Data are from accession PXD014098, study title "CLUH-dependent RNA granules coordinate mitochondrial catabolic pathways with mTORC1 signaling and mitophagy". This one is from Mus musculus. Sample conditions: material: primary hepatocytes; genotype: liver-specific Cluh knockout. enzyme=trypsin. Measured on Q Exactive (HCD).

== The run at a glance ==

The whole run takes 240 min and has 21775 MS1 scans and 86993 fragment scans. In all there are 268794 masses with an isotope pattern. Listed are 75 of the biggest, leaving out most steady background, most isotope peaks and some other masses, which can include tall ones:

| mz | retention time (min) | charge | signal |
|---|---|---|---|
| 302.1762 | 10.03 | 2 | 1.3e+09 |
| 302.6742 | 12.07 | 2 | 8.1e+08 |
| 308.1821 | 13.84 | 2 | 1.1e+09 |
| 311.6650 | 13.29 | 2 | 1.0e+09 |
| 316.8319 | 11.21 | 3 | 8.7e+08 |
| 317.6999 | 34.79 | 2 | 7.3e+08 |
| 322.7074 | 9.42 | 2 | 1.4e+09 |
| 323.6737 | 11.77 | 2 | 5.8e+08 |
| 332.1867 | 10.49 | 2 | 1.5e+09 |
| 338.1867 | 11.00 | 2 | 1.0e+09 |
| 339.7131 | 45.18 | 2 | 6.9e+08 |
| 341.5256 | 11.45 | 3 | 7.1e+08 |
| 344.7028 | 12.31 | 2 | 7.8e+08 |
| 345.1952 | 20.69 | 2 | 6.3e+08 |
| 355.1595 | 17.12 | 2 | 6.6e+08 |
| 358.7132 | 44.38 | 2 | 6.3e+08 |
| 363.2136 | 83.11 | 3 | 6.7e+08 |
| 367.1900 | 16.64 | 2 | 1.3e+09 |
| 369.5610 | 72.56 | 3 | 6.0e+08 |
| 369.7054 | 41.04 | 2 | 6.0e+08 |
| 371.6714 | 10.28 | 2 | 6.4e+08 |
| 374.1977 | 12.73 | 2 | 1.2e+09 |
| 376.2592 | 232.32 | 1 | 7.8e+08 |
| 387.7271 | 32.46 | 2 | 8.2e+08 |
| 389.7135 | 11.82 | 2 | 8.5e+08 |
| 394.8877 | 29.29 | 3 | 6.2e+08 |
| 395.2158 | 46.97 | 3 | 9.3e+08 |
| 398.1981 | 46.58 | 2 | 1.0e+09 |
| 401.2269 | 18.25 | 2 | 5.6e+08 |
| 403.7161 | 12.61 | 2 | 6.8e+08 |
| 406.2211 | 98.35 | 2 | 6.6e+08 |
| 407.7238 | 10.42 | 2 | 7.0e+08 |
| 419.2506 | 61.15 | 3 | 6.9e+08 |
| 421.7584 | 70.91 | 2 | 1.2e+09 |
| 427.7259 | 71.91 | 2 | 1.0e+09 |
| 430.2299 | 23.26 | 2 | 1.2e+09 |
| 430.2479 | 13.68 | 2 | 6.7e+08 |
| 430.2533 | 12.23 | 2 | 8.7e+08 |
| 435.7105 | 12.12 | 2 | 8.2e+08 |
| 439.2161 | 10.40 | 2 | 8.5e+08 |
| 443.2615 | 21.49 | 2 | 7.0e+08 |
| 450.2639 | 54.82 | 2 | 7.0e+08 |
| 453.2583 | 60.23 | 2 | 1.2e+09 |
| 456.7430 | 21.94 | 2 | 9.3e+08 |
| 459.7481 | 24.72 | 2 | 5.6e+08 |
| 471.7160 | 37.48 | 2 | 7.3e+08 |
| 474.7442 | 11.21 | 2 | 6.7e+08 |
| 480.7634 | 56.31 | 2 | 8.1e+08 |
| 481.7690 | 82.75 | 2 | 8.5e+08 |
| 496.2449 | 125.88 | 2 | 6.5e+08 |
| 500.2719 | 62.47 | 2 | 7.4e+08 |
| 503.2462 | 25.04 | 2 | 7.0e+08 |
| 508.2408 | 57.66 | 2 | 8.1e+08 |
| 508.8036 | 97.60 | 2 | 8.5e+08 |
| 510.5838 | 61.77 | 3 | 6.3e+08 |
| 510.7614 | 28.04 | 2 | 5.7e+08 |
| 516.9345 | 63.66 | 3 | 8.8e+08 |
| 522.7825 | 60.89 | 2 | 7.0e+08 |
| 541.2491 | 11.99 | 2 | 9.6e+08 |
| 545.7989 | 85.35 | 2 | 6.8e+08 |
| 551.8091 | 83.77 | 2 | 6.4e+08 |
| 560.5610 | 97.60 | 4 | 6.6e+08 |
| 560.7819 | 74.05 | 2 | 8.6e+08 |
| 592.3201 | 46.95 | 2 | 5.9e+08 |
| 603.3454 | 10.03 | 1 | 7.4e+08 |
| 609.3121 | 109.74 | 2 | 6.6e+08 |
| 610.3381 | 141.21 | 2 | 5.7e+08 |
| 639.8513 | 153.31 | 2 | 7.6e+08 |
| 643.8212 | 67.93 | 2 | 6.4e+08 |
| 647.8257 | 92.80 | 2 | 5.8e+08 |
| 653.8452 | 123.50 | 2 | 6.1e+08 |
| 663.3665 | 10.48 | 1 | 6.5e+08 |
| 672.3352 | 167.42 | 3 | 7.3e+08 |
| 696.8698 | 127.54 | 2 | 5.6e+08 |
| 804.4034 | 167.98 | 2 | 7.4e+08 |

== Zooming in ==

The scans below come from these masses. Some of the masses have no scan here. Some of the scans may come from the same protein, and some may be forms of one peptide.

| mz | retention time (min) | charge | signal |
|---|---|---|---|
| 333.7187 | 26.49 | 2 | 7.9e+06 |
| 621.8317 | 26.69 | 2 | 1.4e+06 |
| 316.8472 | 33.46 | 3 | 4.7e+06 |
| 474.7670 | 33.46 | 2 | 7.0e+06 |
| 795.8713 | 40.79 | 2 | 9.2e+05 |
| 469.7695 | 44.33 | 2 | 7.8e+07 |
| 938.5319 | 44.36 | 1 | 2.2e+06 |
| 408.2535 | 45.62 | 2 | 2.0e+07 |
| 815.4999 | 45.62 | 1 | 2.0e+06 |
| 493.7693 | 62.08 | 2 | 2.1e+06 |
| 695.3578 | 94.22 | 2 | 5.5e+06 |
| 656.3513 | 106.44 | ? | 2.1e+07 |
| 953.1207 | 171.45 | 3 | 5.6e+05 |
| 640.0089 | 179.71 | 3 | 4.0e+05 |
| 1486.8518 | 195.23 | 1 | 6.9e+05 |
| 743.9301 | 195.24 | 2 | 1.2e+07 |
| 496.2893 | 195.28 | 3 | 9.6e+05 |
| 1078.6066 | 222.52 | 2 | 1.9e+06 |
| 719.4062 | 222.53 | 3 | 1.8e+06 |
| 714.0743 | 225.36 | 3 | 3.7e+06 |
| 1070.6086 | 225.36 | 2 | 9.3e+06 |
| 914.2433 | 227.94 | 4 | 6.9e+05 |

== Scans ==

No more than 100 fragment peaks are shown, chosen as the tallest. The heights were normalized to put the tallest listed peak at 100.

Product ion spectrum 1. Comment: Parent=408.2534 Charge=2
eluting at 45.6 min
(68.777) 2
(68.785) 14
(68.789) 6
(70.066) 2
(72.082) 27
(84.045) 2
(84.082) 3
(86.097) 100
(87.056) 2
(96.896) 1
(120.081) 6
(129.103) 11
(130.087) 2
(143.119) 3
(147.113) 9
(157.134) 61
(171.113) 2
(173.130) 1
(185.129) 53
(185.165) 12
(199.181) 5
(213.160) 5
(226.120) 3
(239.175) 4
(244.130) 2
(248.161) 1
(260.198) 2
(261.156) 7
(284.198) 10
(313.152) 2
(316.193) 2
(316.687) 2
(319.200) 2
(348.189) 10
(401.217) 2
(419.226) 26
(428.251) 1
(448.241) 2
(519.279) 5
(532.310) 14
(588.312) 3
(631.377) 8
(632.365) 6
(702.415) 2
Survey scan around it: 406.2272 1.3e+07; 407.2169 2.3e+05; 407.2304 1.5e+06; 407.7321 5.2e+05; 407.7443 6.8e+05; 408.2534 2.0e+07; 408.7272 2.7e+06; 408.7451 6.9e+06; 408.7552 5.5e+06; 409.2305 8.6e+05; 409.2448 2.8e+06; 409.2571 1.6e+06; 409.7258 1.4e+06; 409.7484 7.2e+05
Top candidate: LAVIASNK
P(correct): 0.99
Source protein: Large ribosomal subunit protein uL13m (Mrpl13, Q9D1P0)
Fragment assignments:
y1 +K 147.11
y2 +N 261.16
y3 +S 348.19
y4 +A 419.23
y5 +I 532.31
y6 +V 631.38
y6^2+ 316.19
y7 +A 702.42
b2 +LA 185.13
b3 +V 284.20
y1-H2O 129.10
y1-NH3 130.09
y2-NH3 244.13
y4-H2O 401.22
a2 157.13
AV-CO internal 143.12
AV internal 171.11
VI-CO internal 185.17
VI internal 213.16
immonium V 72.08
immonium K-NH3 84.08
immonium L/I 86.10
immonium N 87.06

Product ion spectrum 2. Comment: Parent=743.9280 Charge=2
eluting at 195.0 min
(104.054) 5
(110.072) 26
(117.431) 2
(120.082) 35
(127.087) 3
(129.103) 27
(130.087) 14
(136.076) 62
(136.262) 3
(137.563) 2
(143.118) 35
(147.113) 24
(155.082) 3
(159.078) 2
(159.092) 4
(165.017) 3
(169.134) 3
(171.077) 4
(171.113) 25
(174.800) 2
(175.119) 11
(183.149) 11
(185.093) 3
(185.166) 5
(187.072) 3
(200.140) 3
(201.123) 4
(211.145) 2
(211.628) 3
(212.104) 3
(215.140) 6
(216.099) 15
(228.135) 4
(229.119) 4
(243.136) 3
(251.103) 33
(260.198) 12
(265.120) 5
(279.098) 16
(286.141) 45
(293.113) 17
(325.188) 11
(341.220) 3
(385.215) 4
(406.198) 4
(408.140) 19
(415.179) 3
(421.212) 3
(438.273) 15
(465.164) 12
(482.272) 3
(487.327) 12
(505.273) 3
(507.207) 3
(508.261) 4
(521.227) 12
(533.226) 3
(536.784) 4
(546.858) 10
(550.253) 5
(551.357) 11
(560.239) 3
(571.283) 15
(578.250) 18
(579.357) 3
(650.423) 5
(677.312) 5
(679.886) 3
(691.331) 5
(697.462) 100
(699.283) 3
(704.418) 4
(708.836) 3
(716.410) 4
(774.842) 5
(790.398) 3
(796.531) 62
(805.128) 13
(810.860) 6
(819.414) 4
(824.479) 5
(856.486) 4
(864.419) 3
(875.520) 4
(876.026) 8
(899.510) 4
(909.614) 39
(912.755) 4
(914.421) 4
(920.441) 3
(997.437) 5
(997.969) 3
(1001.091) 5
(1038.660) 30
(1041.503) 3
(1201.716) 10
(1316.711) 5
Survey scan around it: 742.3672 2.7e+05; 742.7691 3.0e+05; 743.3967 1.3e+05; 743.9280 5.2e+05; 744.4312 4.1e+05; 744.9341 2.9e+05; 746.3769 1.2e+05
Top candidate: GIDYEIVPINLIK
P(correct): 0.99
Source protein: Maleylacetoacetate isomerase (Gstz1, Q9WVL0)
Fragment assignments:
y1 +K 147.11
y2 +I 260.20
y4 +NL 487.33
y6 +PI 697.46
y7 +V 796.53
y8 +I 909.61
y9 +E 1038.66
y10 +Y 1201.72
b2 +GI 171.11
b3 +D 286.14
b5 +YE 578.25
b6 +I 691.33
b7 +V 790.40
y1-H2O 129.10
y1-NH3 130.09
b5-H2O 560.24
a2 143.12
a5 550.25
PI-CO internal 183.15
IN-CO internal 200.14
ID-CO internal 201.12
PI internal 211.15
EI-CO internal 215.14
IN internal 228.14
ID internal 229.12
EI internal 243.14
DY-CO internal 251.10
YE-CO internal 265.12
DY internal 279.10
YE internal 293.11
PIN internal 325.19
INL internal 341.22
YEI internal 406.20
DYE internal 408.14
PINL internal 438.27
IDYE internal 521.23
PINLI internal 551.36
immonium Y 136.08

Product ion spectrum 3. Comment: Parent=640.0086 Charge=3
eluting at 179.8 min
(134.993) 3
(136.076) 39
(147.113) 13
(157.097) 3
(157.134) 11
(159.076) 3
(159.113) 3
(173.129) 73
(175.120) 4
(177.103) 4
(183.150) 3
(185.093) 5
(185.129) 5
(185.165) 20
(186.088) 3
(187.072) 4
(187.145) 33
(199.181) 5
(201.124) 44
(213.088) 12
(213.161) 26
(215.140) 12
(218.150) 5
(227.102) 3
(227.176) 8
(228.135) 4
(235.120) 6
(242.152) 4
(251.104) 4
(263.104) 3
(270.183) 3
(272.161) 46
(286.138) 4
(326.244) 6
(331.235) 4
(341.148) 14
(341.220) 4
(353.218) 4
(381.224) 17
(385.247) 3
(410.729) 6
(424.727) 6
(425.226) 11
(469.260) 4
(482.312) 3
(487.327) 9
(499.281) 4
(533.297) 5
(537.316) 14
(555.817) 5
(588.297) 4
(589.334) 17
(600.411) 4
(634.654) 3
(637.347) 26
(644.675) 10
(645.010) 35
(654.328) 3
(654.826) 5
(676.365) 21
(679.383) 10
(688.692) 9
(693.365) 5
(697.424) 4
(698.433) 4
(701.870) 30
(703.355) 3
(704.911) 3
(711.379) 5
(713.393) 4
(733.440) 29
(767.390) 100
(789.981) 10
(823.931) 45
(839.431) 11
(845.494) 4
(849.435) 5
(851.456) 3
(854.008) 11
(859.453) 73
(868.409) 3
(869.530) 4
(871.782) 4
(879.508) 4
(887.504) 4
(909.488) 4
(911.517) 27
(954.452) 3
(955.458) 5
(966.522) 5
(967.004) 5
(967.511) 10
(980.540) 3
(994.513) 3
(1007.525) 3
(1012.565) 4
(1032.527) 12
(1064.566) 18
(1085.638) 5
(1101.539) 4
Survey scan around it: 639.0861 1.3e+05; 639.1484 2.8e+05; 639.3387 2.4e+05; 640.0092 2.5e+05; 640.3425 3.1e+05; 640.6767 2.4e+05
Top candidate: SLAIMEYLEETRPIPR
P(correct): 0.99
Source protein: Maleylacetoacetate isomerase (Gstz1, Q9WVL0)
Fragment assignments:
y1 +R 175.12
y4 +PIP 482.31
y8^2+ 499.28
y9^2+ +L 555.82
y10^2+ +Y 637.35
y11^2+ +E 701.87
y14^2+ +AIM 859.45
b2 +SL 201.12
b3 +A 272.16
b4 +I 385.25
b13^2+ 767.39
b14^2+ +I 823.93
y11-NH3^2+ 693.37
b9-H2O 1032.53
a2 173.13
LA-CO internal 157.13
LA internal 185.13
immonium Y 136.08

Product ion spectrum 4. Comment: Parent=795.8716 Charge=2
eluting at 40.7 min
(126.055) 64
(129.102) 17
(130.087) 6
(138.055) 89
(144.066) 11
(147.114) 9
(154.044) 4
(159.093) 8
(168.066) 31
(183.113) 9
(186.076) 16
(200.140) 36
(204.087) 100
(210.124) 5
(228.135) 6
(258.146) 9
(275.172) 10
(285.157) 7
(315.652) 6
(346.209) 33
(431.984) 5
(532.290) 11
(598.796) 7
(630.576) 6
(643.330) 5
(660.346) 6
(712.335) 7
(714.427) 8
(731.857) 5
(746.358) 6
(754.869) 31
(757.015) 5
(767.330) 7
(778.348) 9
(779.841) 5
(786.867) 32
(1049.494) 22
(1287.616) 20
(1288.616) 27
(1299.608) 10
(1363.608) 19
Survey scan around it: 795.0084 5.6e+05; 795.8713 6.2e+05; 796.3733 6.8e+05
Top candidate: QVGQENQM[Oxidation]QWAQK
P(correct): 0.99
Source protein: Maleylacetoacetate isomerase (Gstz1, Q9WVL0)
Fragment assignments:
y1 +K 147.11
y2 +Q 275.17
y3 +A 346.21
y4 +W 532.29
y5 +Q 660.35
y8 +NQM[Oxidation] 1049.49
y11 +GQE 1363.61
b2 +QV 228.14
b3 +G 285.16
y1-H2O 129.10
y1-NH3 130.09
y2-NH3 258.15
y5-NH3 643.33
y11-CH4SO 1299.61
b2-H2O 210.12
b7-NH3 767.33
a2 200.14
parent-H2O^2+ 786.87
immonium W 159.09

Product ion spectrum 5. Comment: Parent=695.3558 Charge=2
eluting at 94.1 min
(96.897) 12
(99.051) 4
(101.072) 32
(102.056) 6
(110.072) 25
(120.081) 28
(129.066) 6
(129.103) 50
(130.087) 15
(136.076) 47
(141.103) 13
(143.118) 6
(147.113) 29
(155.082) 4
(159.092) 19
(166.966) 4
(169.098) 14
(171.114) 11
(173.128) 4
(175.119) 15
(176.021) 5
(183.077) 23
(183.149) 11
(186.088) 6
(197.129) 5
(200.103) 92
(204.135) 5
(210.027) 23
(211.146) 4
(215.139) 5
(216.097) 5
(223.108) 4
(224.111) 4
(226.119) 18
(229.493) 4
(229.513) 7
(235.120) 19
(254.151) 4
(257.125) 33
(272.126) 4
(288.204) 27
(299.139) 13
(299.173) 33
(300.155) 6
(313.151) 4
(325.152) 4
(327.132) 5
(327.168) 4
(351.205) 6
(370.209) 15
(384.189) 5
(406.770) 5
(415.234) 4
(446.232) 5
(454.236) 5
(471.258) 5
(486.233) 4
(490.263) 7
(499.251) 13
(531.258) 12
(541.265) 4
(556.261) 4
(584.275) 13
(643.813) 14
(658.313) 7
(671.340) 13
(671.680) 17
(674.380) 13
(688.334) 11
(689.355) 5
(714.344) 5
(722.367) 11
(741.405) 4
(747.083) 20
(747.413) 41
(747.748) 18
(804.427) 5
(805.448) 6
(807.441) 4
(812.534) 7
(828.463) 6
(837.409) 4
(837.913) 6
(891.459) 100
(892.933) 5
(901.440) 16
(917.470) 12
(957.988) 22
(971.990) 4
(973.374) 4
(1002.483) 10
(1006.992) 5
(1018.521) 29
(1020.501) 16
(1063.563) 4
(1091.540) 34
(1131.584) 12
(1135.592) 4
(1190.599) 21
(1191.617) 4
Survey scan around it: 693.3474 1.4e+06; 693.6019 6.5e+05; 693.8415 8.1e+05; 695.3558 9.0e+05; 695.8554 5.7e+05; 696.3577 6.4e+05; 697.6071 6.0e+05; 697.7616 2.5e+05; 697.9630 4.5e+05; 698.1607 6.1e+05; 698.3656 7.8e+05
Top candidate: no reliable match

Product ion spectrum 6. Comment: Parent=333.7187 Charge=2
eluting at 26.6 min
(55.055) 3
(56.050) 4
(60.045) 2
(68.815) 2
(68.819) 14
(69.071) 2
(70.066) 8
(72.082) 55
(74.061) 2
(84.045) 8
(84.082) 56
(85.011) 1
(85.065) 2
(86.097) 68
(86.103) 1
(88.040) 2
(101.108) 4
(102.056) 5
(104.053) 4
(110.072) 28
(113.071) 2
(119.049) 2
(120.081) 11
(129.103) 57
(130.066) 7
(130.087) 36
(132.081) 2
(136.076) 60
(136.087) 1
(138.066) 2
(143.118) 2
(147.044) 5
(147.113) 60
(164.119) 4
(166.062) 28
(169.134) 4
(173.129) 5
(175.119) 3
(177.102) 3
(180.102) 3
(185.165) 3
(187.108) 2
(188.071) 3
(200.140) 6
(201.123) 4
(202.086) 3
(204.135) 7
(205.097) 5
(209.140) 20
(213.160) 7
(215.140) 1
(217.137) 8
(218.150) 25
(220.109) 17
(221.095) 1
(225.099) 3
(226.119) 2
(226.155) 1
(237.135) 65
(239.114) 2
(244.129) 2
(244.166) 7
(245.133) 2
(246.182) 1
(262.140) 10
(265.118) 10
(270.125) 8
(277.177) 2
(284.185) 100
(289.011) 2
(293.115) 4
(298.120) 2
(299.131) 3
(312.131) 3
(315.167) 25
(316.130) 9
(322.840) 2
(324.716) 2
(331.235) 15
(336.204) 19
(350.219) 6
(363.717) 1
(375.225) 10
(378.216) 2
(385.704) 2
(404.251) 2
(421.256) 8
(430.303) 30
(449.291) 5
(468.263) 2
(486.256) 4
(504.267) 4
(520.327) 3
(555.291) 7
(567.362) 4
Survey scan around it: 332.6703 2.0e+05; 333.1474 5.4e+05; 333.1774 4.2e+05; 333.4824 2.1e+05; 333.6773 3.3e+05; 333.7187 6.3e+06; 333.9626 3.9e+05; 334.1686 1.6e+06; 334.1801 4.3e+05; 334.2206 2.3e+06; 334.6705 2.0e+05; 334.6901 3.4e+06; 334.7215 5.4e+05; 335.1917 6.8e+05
Top candidate: no peptide assigned

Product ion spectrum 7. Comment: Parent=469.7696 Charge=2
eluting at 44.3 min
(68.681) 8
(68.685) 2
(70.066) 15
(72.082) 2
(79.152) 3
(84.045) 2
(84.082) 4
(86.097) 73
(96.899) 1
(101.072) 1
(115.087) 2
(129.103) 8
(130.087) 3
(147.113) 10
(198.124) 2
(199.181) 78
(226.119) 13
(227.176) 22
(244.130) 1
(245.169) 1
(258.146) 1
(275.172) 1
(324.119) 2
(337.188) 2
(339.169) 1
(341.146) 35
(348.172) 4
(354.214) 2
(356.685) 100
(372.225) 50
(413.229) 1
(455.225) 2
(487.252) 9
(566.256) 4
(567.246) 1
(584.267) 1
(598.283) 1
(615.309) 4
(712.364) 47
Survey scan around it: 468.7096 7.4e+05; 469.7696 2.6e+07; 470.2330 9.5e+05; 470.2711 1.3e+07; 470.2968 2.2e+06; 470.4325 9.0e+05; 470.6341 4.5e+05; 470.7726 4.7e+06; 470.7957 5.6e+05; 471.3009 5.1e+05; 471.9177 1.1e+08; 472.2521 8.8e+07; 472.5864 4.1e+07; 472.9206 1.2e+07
Top candidate: LLPQDPQK
P(correct): 0.99
Source protein: Maleylacetoacetate isomerase (Gstz1, Q9WVL0)
Fragment assignments:
y1 +K 147.11
y2 +Q 275.17
y3 +P 372.23
y4 +D 487.25
y4^2+ 244.13
y5 +Q 615.31
y6 +P 712.36
y6^2+ 356.69
y7^2+ +L 413.23
b2 +LL 227.18
y1-H2O 129.10
y1-NH3 130.09
y2-NH3 258.15
y3-H2O 354.21
y5-NH3 598.28
y6-NH3^2+ 348.17
a2 199.18
PQ-CO internal 198.12
PQ internal 226.12
PQD internal 341.15
PQDPQ internal 566.26
immonium P 70.07
immonium Q-NH3 84.05
immonium K-NH3 84.08
immonium L/I 86.10
immonium Q 101.07

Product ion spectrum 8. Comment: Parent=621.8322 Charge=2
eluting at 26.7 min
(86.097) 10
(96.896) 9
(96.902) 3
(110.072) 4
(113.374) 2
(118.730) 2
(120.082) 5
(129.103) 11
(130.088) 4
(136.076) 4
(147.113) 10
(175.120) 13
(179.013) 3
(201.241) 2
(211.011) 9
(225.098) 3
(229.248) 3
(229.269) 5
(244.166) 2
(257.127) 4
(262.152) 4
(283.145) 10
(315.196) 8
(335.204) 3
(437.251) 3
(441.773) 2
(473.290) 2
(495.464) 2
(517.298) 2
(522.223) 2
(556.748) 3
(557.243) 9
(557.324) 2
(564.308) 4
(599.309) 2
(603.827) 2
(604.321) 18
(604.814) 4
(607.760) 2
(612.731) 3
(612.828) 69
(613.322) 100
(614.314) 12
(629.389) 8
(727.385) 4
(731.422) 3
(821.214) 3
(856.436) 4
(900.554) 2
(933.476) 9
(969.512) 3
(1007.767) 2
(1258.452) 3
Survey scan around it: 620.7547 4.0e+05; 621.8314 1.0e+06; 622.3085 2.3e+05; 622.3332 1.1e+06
Top candidate: none found

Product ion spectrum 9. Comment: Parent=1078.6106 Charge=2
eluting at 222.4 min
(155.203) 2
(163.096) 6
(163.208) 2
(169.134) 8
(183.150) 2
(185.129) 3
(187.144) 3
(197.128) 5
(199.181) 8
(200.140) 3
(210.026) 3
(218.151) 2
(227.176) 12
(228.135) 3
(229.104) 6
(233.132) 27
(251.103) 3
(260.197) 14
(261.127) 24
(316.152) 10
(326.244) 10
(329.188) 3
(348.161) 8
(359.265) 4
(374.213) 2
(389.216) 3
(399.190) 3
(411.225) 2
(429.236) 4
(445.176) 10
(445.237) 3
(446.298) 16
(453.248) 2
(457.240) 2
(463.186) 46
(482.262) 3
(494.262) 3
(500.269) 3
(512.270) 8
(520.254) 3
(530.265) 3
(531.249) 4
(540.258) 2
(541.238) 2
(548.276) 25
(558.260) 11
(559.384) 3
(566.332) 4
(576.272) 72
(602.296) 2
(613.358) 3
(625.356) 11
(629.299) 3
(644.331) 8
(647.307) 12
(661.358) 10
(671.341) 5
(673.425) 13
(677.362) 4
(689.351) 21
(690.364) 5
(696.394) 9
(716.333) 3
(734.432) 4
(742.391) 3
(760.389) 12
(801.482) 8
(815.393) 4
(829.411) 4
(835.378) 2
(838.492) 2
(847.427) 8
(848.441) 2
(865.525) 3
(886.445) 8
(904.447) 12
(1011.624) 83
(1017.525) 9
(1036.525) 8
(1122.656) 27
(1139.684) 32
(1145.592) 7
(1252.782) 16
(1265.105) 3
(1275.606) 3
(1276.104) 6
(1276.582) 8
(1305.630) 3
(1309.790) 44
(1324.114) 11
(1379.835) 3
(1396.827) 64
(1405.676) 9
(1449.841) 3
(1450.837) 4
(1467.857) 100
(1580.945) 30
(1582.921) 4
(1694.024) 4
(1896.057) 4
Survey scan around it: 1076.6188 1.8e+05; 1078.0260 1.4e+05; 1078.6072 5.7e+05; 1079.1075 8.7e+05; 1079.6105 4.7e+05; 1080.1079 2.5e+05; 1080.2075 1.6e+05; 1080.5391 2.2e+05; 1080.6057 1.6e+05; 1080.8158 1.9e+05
Top candidate: M[Oxidation]ISDLIASGIQPLQNLSVLK
P(correct): 0.90
Source protein: Maleylacetoacetate isomerase (Gstz1, Q9WVL0)
Fragment assignments:
y2 +LK 260.20
y3 +V 359.27
y4 +S 446.30
y5 +L 559.38
y6 +N 673.43
y7 +Q 801.48
y9 +PL 1011.62
y10 +Q 1139.68
y12 +GI 1309.79
y13 +S 1396.83
y14 +A 1467.86
y14^2+ 734.43
y15 +I 1580.95
y16 +L 1694.02
b2 +M[Oxidation]I 261.13
b3 +S 348.16
b4 +D 463.19
b5 +L 576.27
b6 +I 689.35
b7 +A 760.39
b8 +S 847.43
b9 +G 904.45
b10 +I 1017.53
b11 +Q 1145.59
y10-NH3 1122.66
y14-H2O 1449.84
y14-NH3 1450.84
b2-CH4SO 197.13
b4-CH4SO 399.19
b4-H2O 445.18
b5-CH4SO 512.27
b5-H2O 558.26
b6-CH4SO 625.36
b6-H2O 671.34
b7-CH4SO 696.39
b7-H2O 742.39
b8-H2O 829.41
b9-H2O 886.45
a2 233.13
a5 548.28
a6 661.36
IA internal 185.13
LI-CO internal 199.18
NL-CO internal 200.14
LI internal 227.18
NL internal 228.14
ISD internal 316.15
ISDL internal 429.24
PLQN internal 453.25
PLQNL internal 566.33

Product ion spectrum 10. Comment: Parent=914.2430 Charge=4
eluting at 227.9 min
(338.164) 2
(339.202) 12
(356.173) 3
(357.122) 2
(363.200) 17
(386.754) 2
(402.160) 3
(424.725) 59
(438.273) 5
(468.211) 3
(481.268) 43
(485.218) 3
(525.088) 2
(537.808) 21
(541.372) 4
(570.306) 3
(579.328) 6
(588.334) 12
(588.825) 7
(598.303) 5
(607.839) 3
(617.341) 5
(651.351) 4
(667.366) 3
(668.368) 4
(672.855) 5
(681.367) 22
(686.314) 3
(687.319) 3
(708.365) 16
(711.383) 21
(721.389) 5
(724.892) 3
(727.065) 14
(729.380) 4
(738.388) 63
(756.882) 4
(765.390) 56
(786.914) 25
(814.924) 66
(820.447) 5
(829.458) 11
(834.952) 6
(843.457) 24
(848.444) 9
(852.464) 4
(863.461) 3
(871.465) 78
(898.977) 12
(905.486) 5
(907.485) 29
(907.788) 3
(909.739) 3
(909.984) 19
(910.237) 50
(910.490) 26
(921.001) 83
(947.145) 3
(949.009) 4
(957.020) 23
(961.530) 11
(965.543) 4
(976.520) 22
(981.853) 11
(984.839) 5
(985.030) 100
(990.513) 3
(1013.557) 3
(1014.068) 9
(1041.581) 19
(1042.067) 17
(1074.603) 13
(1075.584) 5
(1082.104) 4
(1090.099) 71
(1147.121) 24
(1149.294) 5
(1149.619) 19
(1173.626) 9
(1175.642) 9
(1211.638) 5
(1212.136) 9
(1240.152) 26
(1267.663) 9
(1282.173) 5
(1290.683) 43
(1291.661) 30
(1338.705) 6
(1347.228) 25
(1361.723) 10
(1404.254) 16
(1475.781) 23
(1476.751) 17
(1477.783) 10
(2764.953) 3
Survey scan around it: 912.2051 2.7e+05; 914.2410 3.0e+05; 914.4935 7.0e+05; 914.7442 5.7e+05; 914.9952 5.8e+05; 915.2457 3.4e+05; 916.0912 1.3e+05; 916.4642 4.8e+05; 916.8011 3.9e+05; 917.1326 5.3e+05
Top candidate: HAFEIIHLLTGENPLQVLVNAIINSGPREDSTR
P(correct): 0.99
Source protein: Small ribosomal subunit protein uS7 (Rps5, P97461)
Fragment assignments:
y3 +STR 363.20
y12^2+ 672.86
y13^2+ +A 708.37
y14^2+ +N 765.39
y15^2+ +V 814.92
y16^2+ +L 871.47
y17^2+ +V 921.00
y18^2+ +Q 985.03
y19^2+ +L 1041.58
y20^2+ +P 1090.10
y20^3+ 727.07
y21^2+ +N 1147.12
y22^2+ +E 1211.64
y23^2+ +G 1240.15
y24^2+ +T 1290.68
y25^2+ +L 1347.23
y27^3+ +HL 981.85
y31^3+ 1149.29
b3 +HAF 356.17
b4 +E 485.22
b5 +I 598.30
b6 +I 711.38
b7 +H 848.44
b7^2+ 424.73
b8 +L 961.53
b8^2+ 481.27
b9 +L 1074.60
b9^2+ 537.81
b10^2+ +T 588.33
b12 +GE 1361.72
b12^2+ 681.37
b13 +N 1475.78
b13^2+ 738.39
b14^2+ +P 786.91
b15^2+ +L 843.46
b16^2+ +Q 907.49
b17^2+ +V 957.02
b18^2+ +L 1013.56
y14-NH3^2+ 756.88
y18-NH3^2+ 976.52
y24-NH3^2+ 1282.17
y25-NH3^2+ 1338.71
b3-H2O 338.16
b10-H2O^2+ 579.33
b11-H2O^2+ 607.84
b13-H2O^2+ 729.38
b15-NH3^2+ 834.95
b16-NH3^2+ 898.98
a5 570.31
a7 820.45
parent-H2O^4+ 909.74
parent-NH3^4+ 909.98
PLQ internal 339.20
TGEN internal 402.16
PLQV internal 438.27
PREDST internal 686.31
parent-NH3^4+ M+1 910.24
parent-NH3^4+ M+2 910.49
y22^2+ M+1 1212.14

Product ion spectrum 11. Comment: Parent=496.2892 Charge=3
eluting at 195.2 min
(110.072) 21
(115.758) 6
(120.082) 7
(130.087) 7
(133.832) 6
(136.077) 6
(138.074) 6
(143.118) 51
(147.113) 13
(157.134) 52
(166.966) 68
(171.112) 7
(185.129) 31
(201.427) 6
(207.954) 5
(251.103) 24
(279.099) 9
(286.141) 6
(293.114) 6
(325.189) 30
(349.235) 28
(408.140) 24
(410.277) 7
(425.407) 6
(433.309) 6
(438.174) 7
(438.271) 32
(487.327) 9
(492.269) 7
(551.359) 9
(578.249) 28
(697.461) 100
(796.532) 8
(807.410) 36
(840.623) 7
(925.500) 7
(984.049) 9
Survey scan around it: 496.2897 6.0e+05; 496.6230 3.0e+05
Same neutral mass as scan 2, at another charge and at about the same time. Shared peaks include scan 2's b2, b3, b5, y1, y4, y6 and y7.
Top candidate: GIDYEIVPINLIK
P(correct): 0.99
Source protein: Maleylacetoacetate isomerase (Gstz1, Q9WVL0)
Fragment assignments:
y1 +K 147.11
y4 +NLI 487.33
y6 +PI 697.46
y6^2+ 349.24
y7 +V 796.53
b2 +GI 171.11
b3 +D 286.14
b5 +YE 578.25
y1-NH3 130.09
a2 143.12
PIN internal 325.19
DYE internal 408.14
PINL internal 438.27
PINLI internal 551.36
immonium Y 136.08

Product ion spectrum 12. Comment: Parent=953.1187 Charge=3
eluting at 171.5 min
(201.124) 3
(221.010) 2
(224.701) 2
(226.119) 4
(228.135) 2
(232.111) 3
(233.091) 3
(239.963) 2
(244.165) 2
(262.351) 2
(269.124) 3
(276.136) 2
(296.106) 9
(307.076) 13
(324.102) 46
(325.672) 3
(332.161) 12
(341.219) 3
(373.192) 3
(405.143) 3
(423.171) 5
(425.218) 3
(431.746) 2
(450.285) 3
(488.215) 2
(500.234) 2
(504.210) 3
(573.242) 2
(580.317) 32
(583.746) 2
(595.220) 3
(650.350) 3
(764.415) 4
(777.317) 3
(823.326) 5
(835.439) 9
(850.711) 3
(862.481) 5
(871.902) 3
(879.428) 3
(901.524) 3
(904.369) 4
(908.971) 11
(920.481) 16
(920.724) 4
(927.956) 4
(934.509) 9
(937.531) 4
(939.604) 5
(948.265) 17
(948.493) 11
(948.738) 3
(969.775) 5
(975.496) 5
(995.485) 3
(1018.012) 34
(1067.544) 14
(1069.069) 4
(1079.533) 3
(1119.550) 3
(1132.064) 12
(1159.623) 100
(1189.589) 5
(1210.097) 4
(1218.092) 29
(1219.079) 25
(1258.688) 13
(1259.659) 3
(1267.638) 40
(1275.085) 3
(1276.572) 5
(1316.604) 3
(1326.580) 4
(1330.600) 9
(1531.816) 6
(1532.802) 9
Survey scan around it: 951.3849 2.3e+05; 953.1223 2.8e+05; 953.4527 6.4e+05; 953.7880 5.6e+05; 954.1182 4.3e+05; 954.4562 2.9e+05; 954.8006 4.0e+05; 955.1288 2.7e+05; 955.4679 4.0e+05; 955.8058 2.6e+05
Top candidate: YC[Carbamidomethyl]VGDEVSMADVC[Carbamidomethyl]LVPQVANAERFK
P(correct): 0.99
Source protein: Maleylacetoacetate isomerase (Gstz1, Q9WVL0)
Fragment assignments:
y3 +RFK 450.29
y5 +AE 650.35
y6 +N 764.42
y7 +A 835.44
y8 +V 934.51
y10 +PQ 1159.62
y10^2+ 580.32
y11 +V 1258.69
y13 +C[Carbamidomethyl]L 1531.82
y16^2+ +ADV 908.97
y18^2+ +SM 1018.01
y19^2+ +V 1067.54
y20^2+ +E 1132.06
y21^2+ +D 1189.59
y22^2+ +G 1218.09
y23^2+ +V 1267.64
b2 +YC[Carbamidomethyl] 324.10
b3 +V 423.17
b5 +GD 595.22
b7 +EV 823.33
a2 296.11
PQ internal 226.12
QV internal 228.14
VC[Carbamidomethyl]L internal 373.19
SMAD internal 405.14

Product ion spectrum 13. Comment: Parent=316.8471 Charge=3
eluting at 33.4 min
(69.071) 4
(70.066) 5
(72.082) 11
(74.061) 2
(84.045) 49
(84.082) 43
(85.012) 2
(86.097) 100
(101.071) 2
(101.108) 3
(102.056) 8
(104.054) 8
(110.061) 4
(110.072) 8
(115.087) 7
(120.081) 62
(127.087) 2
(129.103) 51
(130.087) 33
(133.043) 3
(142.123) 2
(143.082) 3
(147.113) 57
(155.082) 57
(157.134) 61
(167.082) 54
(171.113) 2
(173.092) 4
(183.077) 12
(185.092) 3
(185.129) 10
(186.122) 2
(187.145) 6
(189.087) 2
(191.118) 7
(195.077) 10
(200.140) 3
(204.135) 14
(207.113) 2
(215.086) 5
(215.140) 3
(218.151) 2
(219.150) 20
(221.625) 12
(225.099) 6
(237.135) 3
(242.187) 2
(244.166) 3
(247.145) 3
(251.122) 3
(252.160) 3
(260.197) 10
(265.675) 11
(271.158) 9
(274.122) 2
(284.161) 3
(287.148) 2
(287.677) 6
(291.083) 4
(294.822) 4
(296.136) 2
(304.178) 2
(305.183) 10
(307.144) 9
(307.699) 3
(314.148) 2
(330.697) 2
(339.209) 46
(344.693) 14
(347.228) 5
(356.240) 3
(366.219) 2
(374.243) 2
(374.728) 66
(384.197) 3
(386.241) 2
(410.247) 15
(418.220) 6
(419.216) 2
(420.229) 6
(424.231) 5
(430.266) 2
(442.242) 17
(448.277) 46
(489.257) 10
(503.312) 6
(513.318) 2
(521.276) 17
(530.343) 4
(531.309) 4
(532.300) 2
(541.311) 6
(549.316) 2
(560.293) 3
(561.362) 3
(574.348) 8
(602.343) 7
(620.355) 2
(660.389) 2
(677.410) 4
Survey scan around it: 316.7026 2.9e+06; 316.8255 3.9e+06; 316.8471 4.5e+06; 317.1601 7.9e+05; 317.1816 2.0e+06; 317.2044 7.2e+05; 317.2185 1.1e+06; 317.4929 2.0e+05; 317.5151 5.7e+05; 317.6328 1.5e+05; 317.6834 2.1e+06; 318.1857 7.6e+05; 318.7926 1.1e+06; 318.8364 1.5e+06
Top candidate: EAAFRNIK
P(correct): 0.99
Source protein: Small ribosomal subunit protein uS7 (Rps5, P97461)
Fragment assignments:
y1 +K 147.11
y1^2+ 74.06
y2 +I 260.20
y3 +N 374.24
y4 +R 530.34
y4^2+ 265.68
y5 +F 677.41
y5^2+ 339.21
y6^2+ +A 374.73
y7^2+ +A 410.25
y1-H2O 129.10
y1-NH3 130.09
y2-H2O 242.19
y4-NH3 513.32
y5-NH3 660.39
y5-NH3^2+ 330.70
y6-NH3^2+ 366.22
b2-H2O 183.08
a1 102.06
a2 173.09
FRN internal 418.22
AFRN internal 489.26
FRNI internal 531.31
immonium E-H2O 84.05
immonium K-NH3 84.08
immonium L/I 86.10
immonium K 101.11
immonium F 120.08

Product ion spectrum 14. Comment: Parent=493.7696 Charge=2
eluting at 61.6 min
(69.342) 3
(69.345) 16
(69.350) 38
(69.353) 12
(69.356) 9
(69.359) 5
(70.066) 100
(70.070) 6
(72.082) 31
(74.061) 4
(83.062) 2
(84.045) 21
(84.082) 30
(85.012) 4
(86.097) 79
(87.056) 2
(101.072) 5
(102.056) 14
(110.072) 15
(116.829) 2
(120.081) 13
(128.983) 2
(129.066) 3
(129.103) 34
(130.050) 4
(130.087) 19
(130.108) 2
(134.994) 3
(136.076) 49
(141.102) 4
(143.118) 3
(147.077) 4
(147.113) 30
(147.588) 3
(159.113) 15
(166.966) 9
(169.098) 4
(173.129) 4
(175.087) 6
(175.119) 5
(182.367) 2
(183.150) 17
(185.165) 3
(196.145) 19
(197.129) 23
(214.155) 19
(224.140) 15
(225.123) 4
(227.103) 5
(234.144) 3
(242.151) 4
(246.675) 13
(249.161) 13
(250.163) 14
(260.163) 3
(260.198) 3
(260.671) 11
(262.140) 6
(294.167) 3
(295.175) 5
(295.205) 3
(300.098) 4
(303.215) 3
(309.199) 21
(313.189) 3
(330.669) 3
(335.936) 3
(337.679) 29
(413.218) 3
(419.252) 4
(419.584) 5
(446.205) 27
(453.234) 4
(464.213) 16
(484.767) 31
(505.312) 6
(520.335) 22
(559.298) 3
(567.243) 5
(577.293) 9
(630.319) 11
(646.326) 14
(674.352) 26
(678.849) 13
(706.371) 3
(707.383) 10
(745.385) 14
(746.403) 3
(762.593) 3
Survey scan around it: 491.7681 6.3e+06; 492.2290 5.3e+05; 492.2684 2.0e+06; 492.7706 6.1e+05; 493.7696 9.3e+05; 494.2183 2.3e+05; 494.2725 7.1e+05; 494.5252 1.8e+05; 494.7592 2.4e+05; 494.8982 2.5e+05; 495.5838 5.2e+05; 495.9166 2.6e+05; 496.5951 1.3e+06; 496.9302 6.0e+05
Top candidate: unassigned

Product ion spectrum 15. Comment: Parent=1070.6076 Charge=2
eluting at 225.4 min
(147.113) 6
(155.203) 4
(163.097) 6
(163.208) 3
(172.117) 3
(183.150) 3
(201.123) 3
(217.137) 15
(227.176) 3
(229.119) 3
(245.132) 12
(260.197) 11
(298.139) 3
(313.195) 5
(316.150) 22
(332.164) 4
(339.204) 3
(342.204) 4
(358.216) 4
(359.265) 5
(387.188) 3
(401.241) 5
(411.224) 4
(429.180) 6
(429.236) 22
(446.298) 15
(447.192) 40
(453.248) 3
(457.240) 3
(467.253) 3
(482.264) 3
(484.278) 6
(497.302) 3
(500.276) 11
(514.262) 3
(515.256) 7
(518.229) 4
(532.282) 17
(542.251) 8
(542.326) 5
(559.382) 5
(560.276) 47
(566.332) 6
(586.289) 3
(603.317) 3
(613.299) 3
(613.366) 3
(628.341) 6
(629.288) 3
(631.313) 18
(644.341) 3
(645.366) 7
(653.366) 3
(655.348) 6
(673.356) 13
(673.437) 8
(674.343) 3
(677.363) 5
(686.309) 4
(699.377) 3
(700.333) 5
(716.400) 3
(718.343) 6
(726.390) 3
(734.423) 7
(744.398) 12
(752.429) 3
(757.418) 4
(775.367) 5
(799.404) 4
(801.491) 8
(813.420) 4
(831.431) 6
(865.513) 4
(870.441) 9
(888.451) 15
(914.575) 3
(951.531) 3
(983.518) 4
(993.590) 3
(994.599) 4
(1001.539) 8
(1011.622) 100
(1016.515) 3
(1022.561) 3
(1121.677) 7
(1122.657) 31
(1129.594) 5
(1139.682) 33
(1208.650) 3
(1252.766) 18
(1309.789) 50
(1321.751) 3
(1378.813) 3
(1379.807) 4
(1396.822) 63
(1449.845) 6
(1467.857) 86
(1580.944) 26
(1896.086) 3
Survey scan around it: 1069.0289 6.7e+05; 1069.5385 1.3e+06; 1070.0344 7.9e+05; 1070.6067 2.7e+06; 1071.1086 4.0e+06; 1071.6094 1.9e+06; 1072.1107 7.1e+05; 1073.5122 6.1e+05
Against scan 9, this peptide measures about 16.01 Da lighter. Recurring here: that scan's y5, y7, y9, y10, y12, y13, y14 and y15. Moved by the same mass: scan 9's b3 to 332.16, b4 to 447.19, b5 to 560.28, b6 to 673.36, b7 to 744.40.
Top candidate: MISDLIASGIQPLQNLSVLK
P(correct): 0.99
Source protein: Maleylacetoacetate isomerase (Gstz1, Q9WVL0)
Fragment assignments:
y1 +K 147.11
y2 +L 260.20
y3 +V 359.27
y4 +S 446.30
y5 +L 559.38
y7 +QN 801.49
y8 +L 914.58
y9 +P 1011.62
y10 +Q 1139.68
y11 +I 1252.77
y12 +G 1309.79
y13 +S 1396.82
y14 +A 1467.86
y15 +I 1580.94
y18 +SDL 1896.09
b2 +MI 245.13
b3 +S 332.16
b4 +D 447.19
b5 +L 560.28
b6 +I 673.36
b7 +A 744.40
b8 +S 831.43
b9 +G 888.45
b10 +I 1001.54
b11 +Q 1129.59
y9-NH3 994.60
y10-H2O 1121.68
y10-NH3 1122.66
y13-H2O 1378.81
y14-H2O 1449.85
b4-H2O 429.18
b6-H2O 655.35
b7-H2O 726.39
b8-H2O 813.42
b9-H2O 870.44
b10-H2O 983.52
a2 217.14
a5 532.28
a6 645.37
a7 716.40
IS internal 201.12
LI internal 227.18
DL internal 229.12
ISD-H2O internal 298.14
ISD internal 316.15
IQP internal 339.20
DLI internal 342.20
ISDL internal 429.24
PLQN internal 453.25
PLQNL internal 566.33
PLQNLS internal 653.37
y13-H2O M+1 1379.81

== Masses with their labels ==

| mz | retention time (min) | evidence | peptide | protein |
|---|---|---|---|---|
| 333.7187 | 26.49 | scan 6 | unknown | - |
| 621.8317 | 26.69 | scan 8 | unknown | - |
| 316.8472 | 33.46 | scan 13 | EAAFRNIK | Rps5 |
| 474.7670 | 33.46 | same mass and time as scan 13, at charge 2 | EAAFRNIK | Rps5 |
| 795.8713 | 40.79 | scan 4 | QVGQENQM[Oxidation]QWAQK | Gstz1 |
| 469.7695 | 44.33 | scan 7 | LLPQDPQK | Gstz1 |
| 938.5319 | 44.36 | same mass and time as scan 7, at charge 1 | LLPQDPQK | Gstz1 |
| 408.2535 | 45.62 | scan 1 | LAVIASNK | Mrpl13 |
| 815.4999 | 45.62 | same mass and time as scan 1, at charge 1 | LAVIASNK | Mrpl13 |
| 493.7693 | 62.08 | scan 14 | unknown | - |
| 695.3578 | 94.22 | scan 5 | unknown | - |
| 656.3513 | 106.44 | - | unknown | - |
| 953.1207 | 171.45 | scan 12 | YC[Carbamidomethyl]VGDEVSMADVC[Carbamidomethyl]LVPQVANAERFK | Gstz1 |
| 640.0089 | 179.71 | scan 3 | SLAIMEYLEETRPIPR | Gstz1 |
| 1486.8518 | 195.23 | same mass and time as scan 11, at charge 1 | GIDYEIVPINLIK | Gstz1 |
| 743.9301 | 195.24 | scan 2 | GIDYEIVPINLIK | Gstz1 |
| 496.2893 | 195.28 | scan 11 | GIDYEIVPINLIK | Gstz1 |
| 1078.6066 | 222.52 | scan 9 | M[Oxidation]ISDLIASGIQPLQNLSVLK | Gstz1 |
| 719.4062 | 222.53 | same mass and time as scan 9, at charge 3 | M[Oxidation]ISDLIASGIQPLQNLSVLK | Gstz1 |
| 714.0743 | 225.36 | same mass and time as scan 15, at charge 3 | MISDLIASGIQPLQNLSVLK | Gstz1 |
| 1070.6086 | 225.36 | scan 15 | MISDLIASGIQPLQNLSVLK | Gstz1 |
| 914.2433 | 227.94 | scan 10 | HAFEIIHLLTGENPLQVLVNAIINSGPREDSTR | Rps5 |

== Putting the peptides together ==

- Scans 2, 3, 4, 7, 9, 11, 12 and 15: 6 peptides of Maleylacetoacetate isomerase (Gstz1, Q9WVL0). These scans cover residues 28-40, 72-95, 101-133 and 153-177 of its 216 residues.
- Scans 10 and 13: 2 peptides of Small ribosomal subunit protein uS7 (Rps5, P97461). These scans cover residues 95-127 and 160-167 of its 204 residues.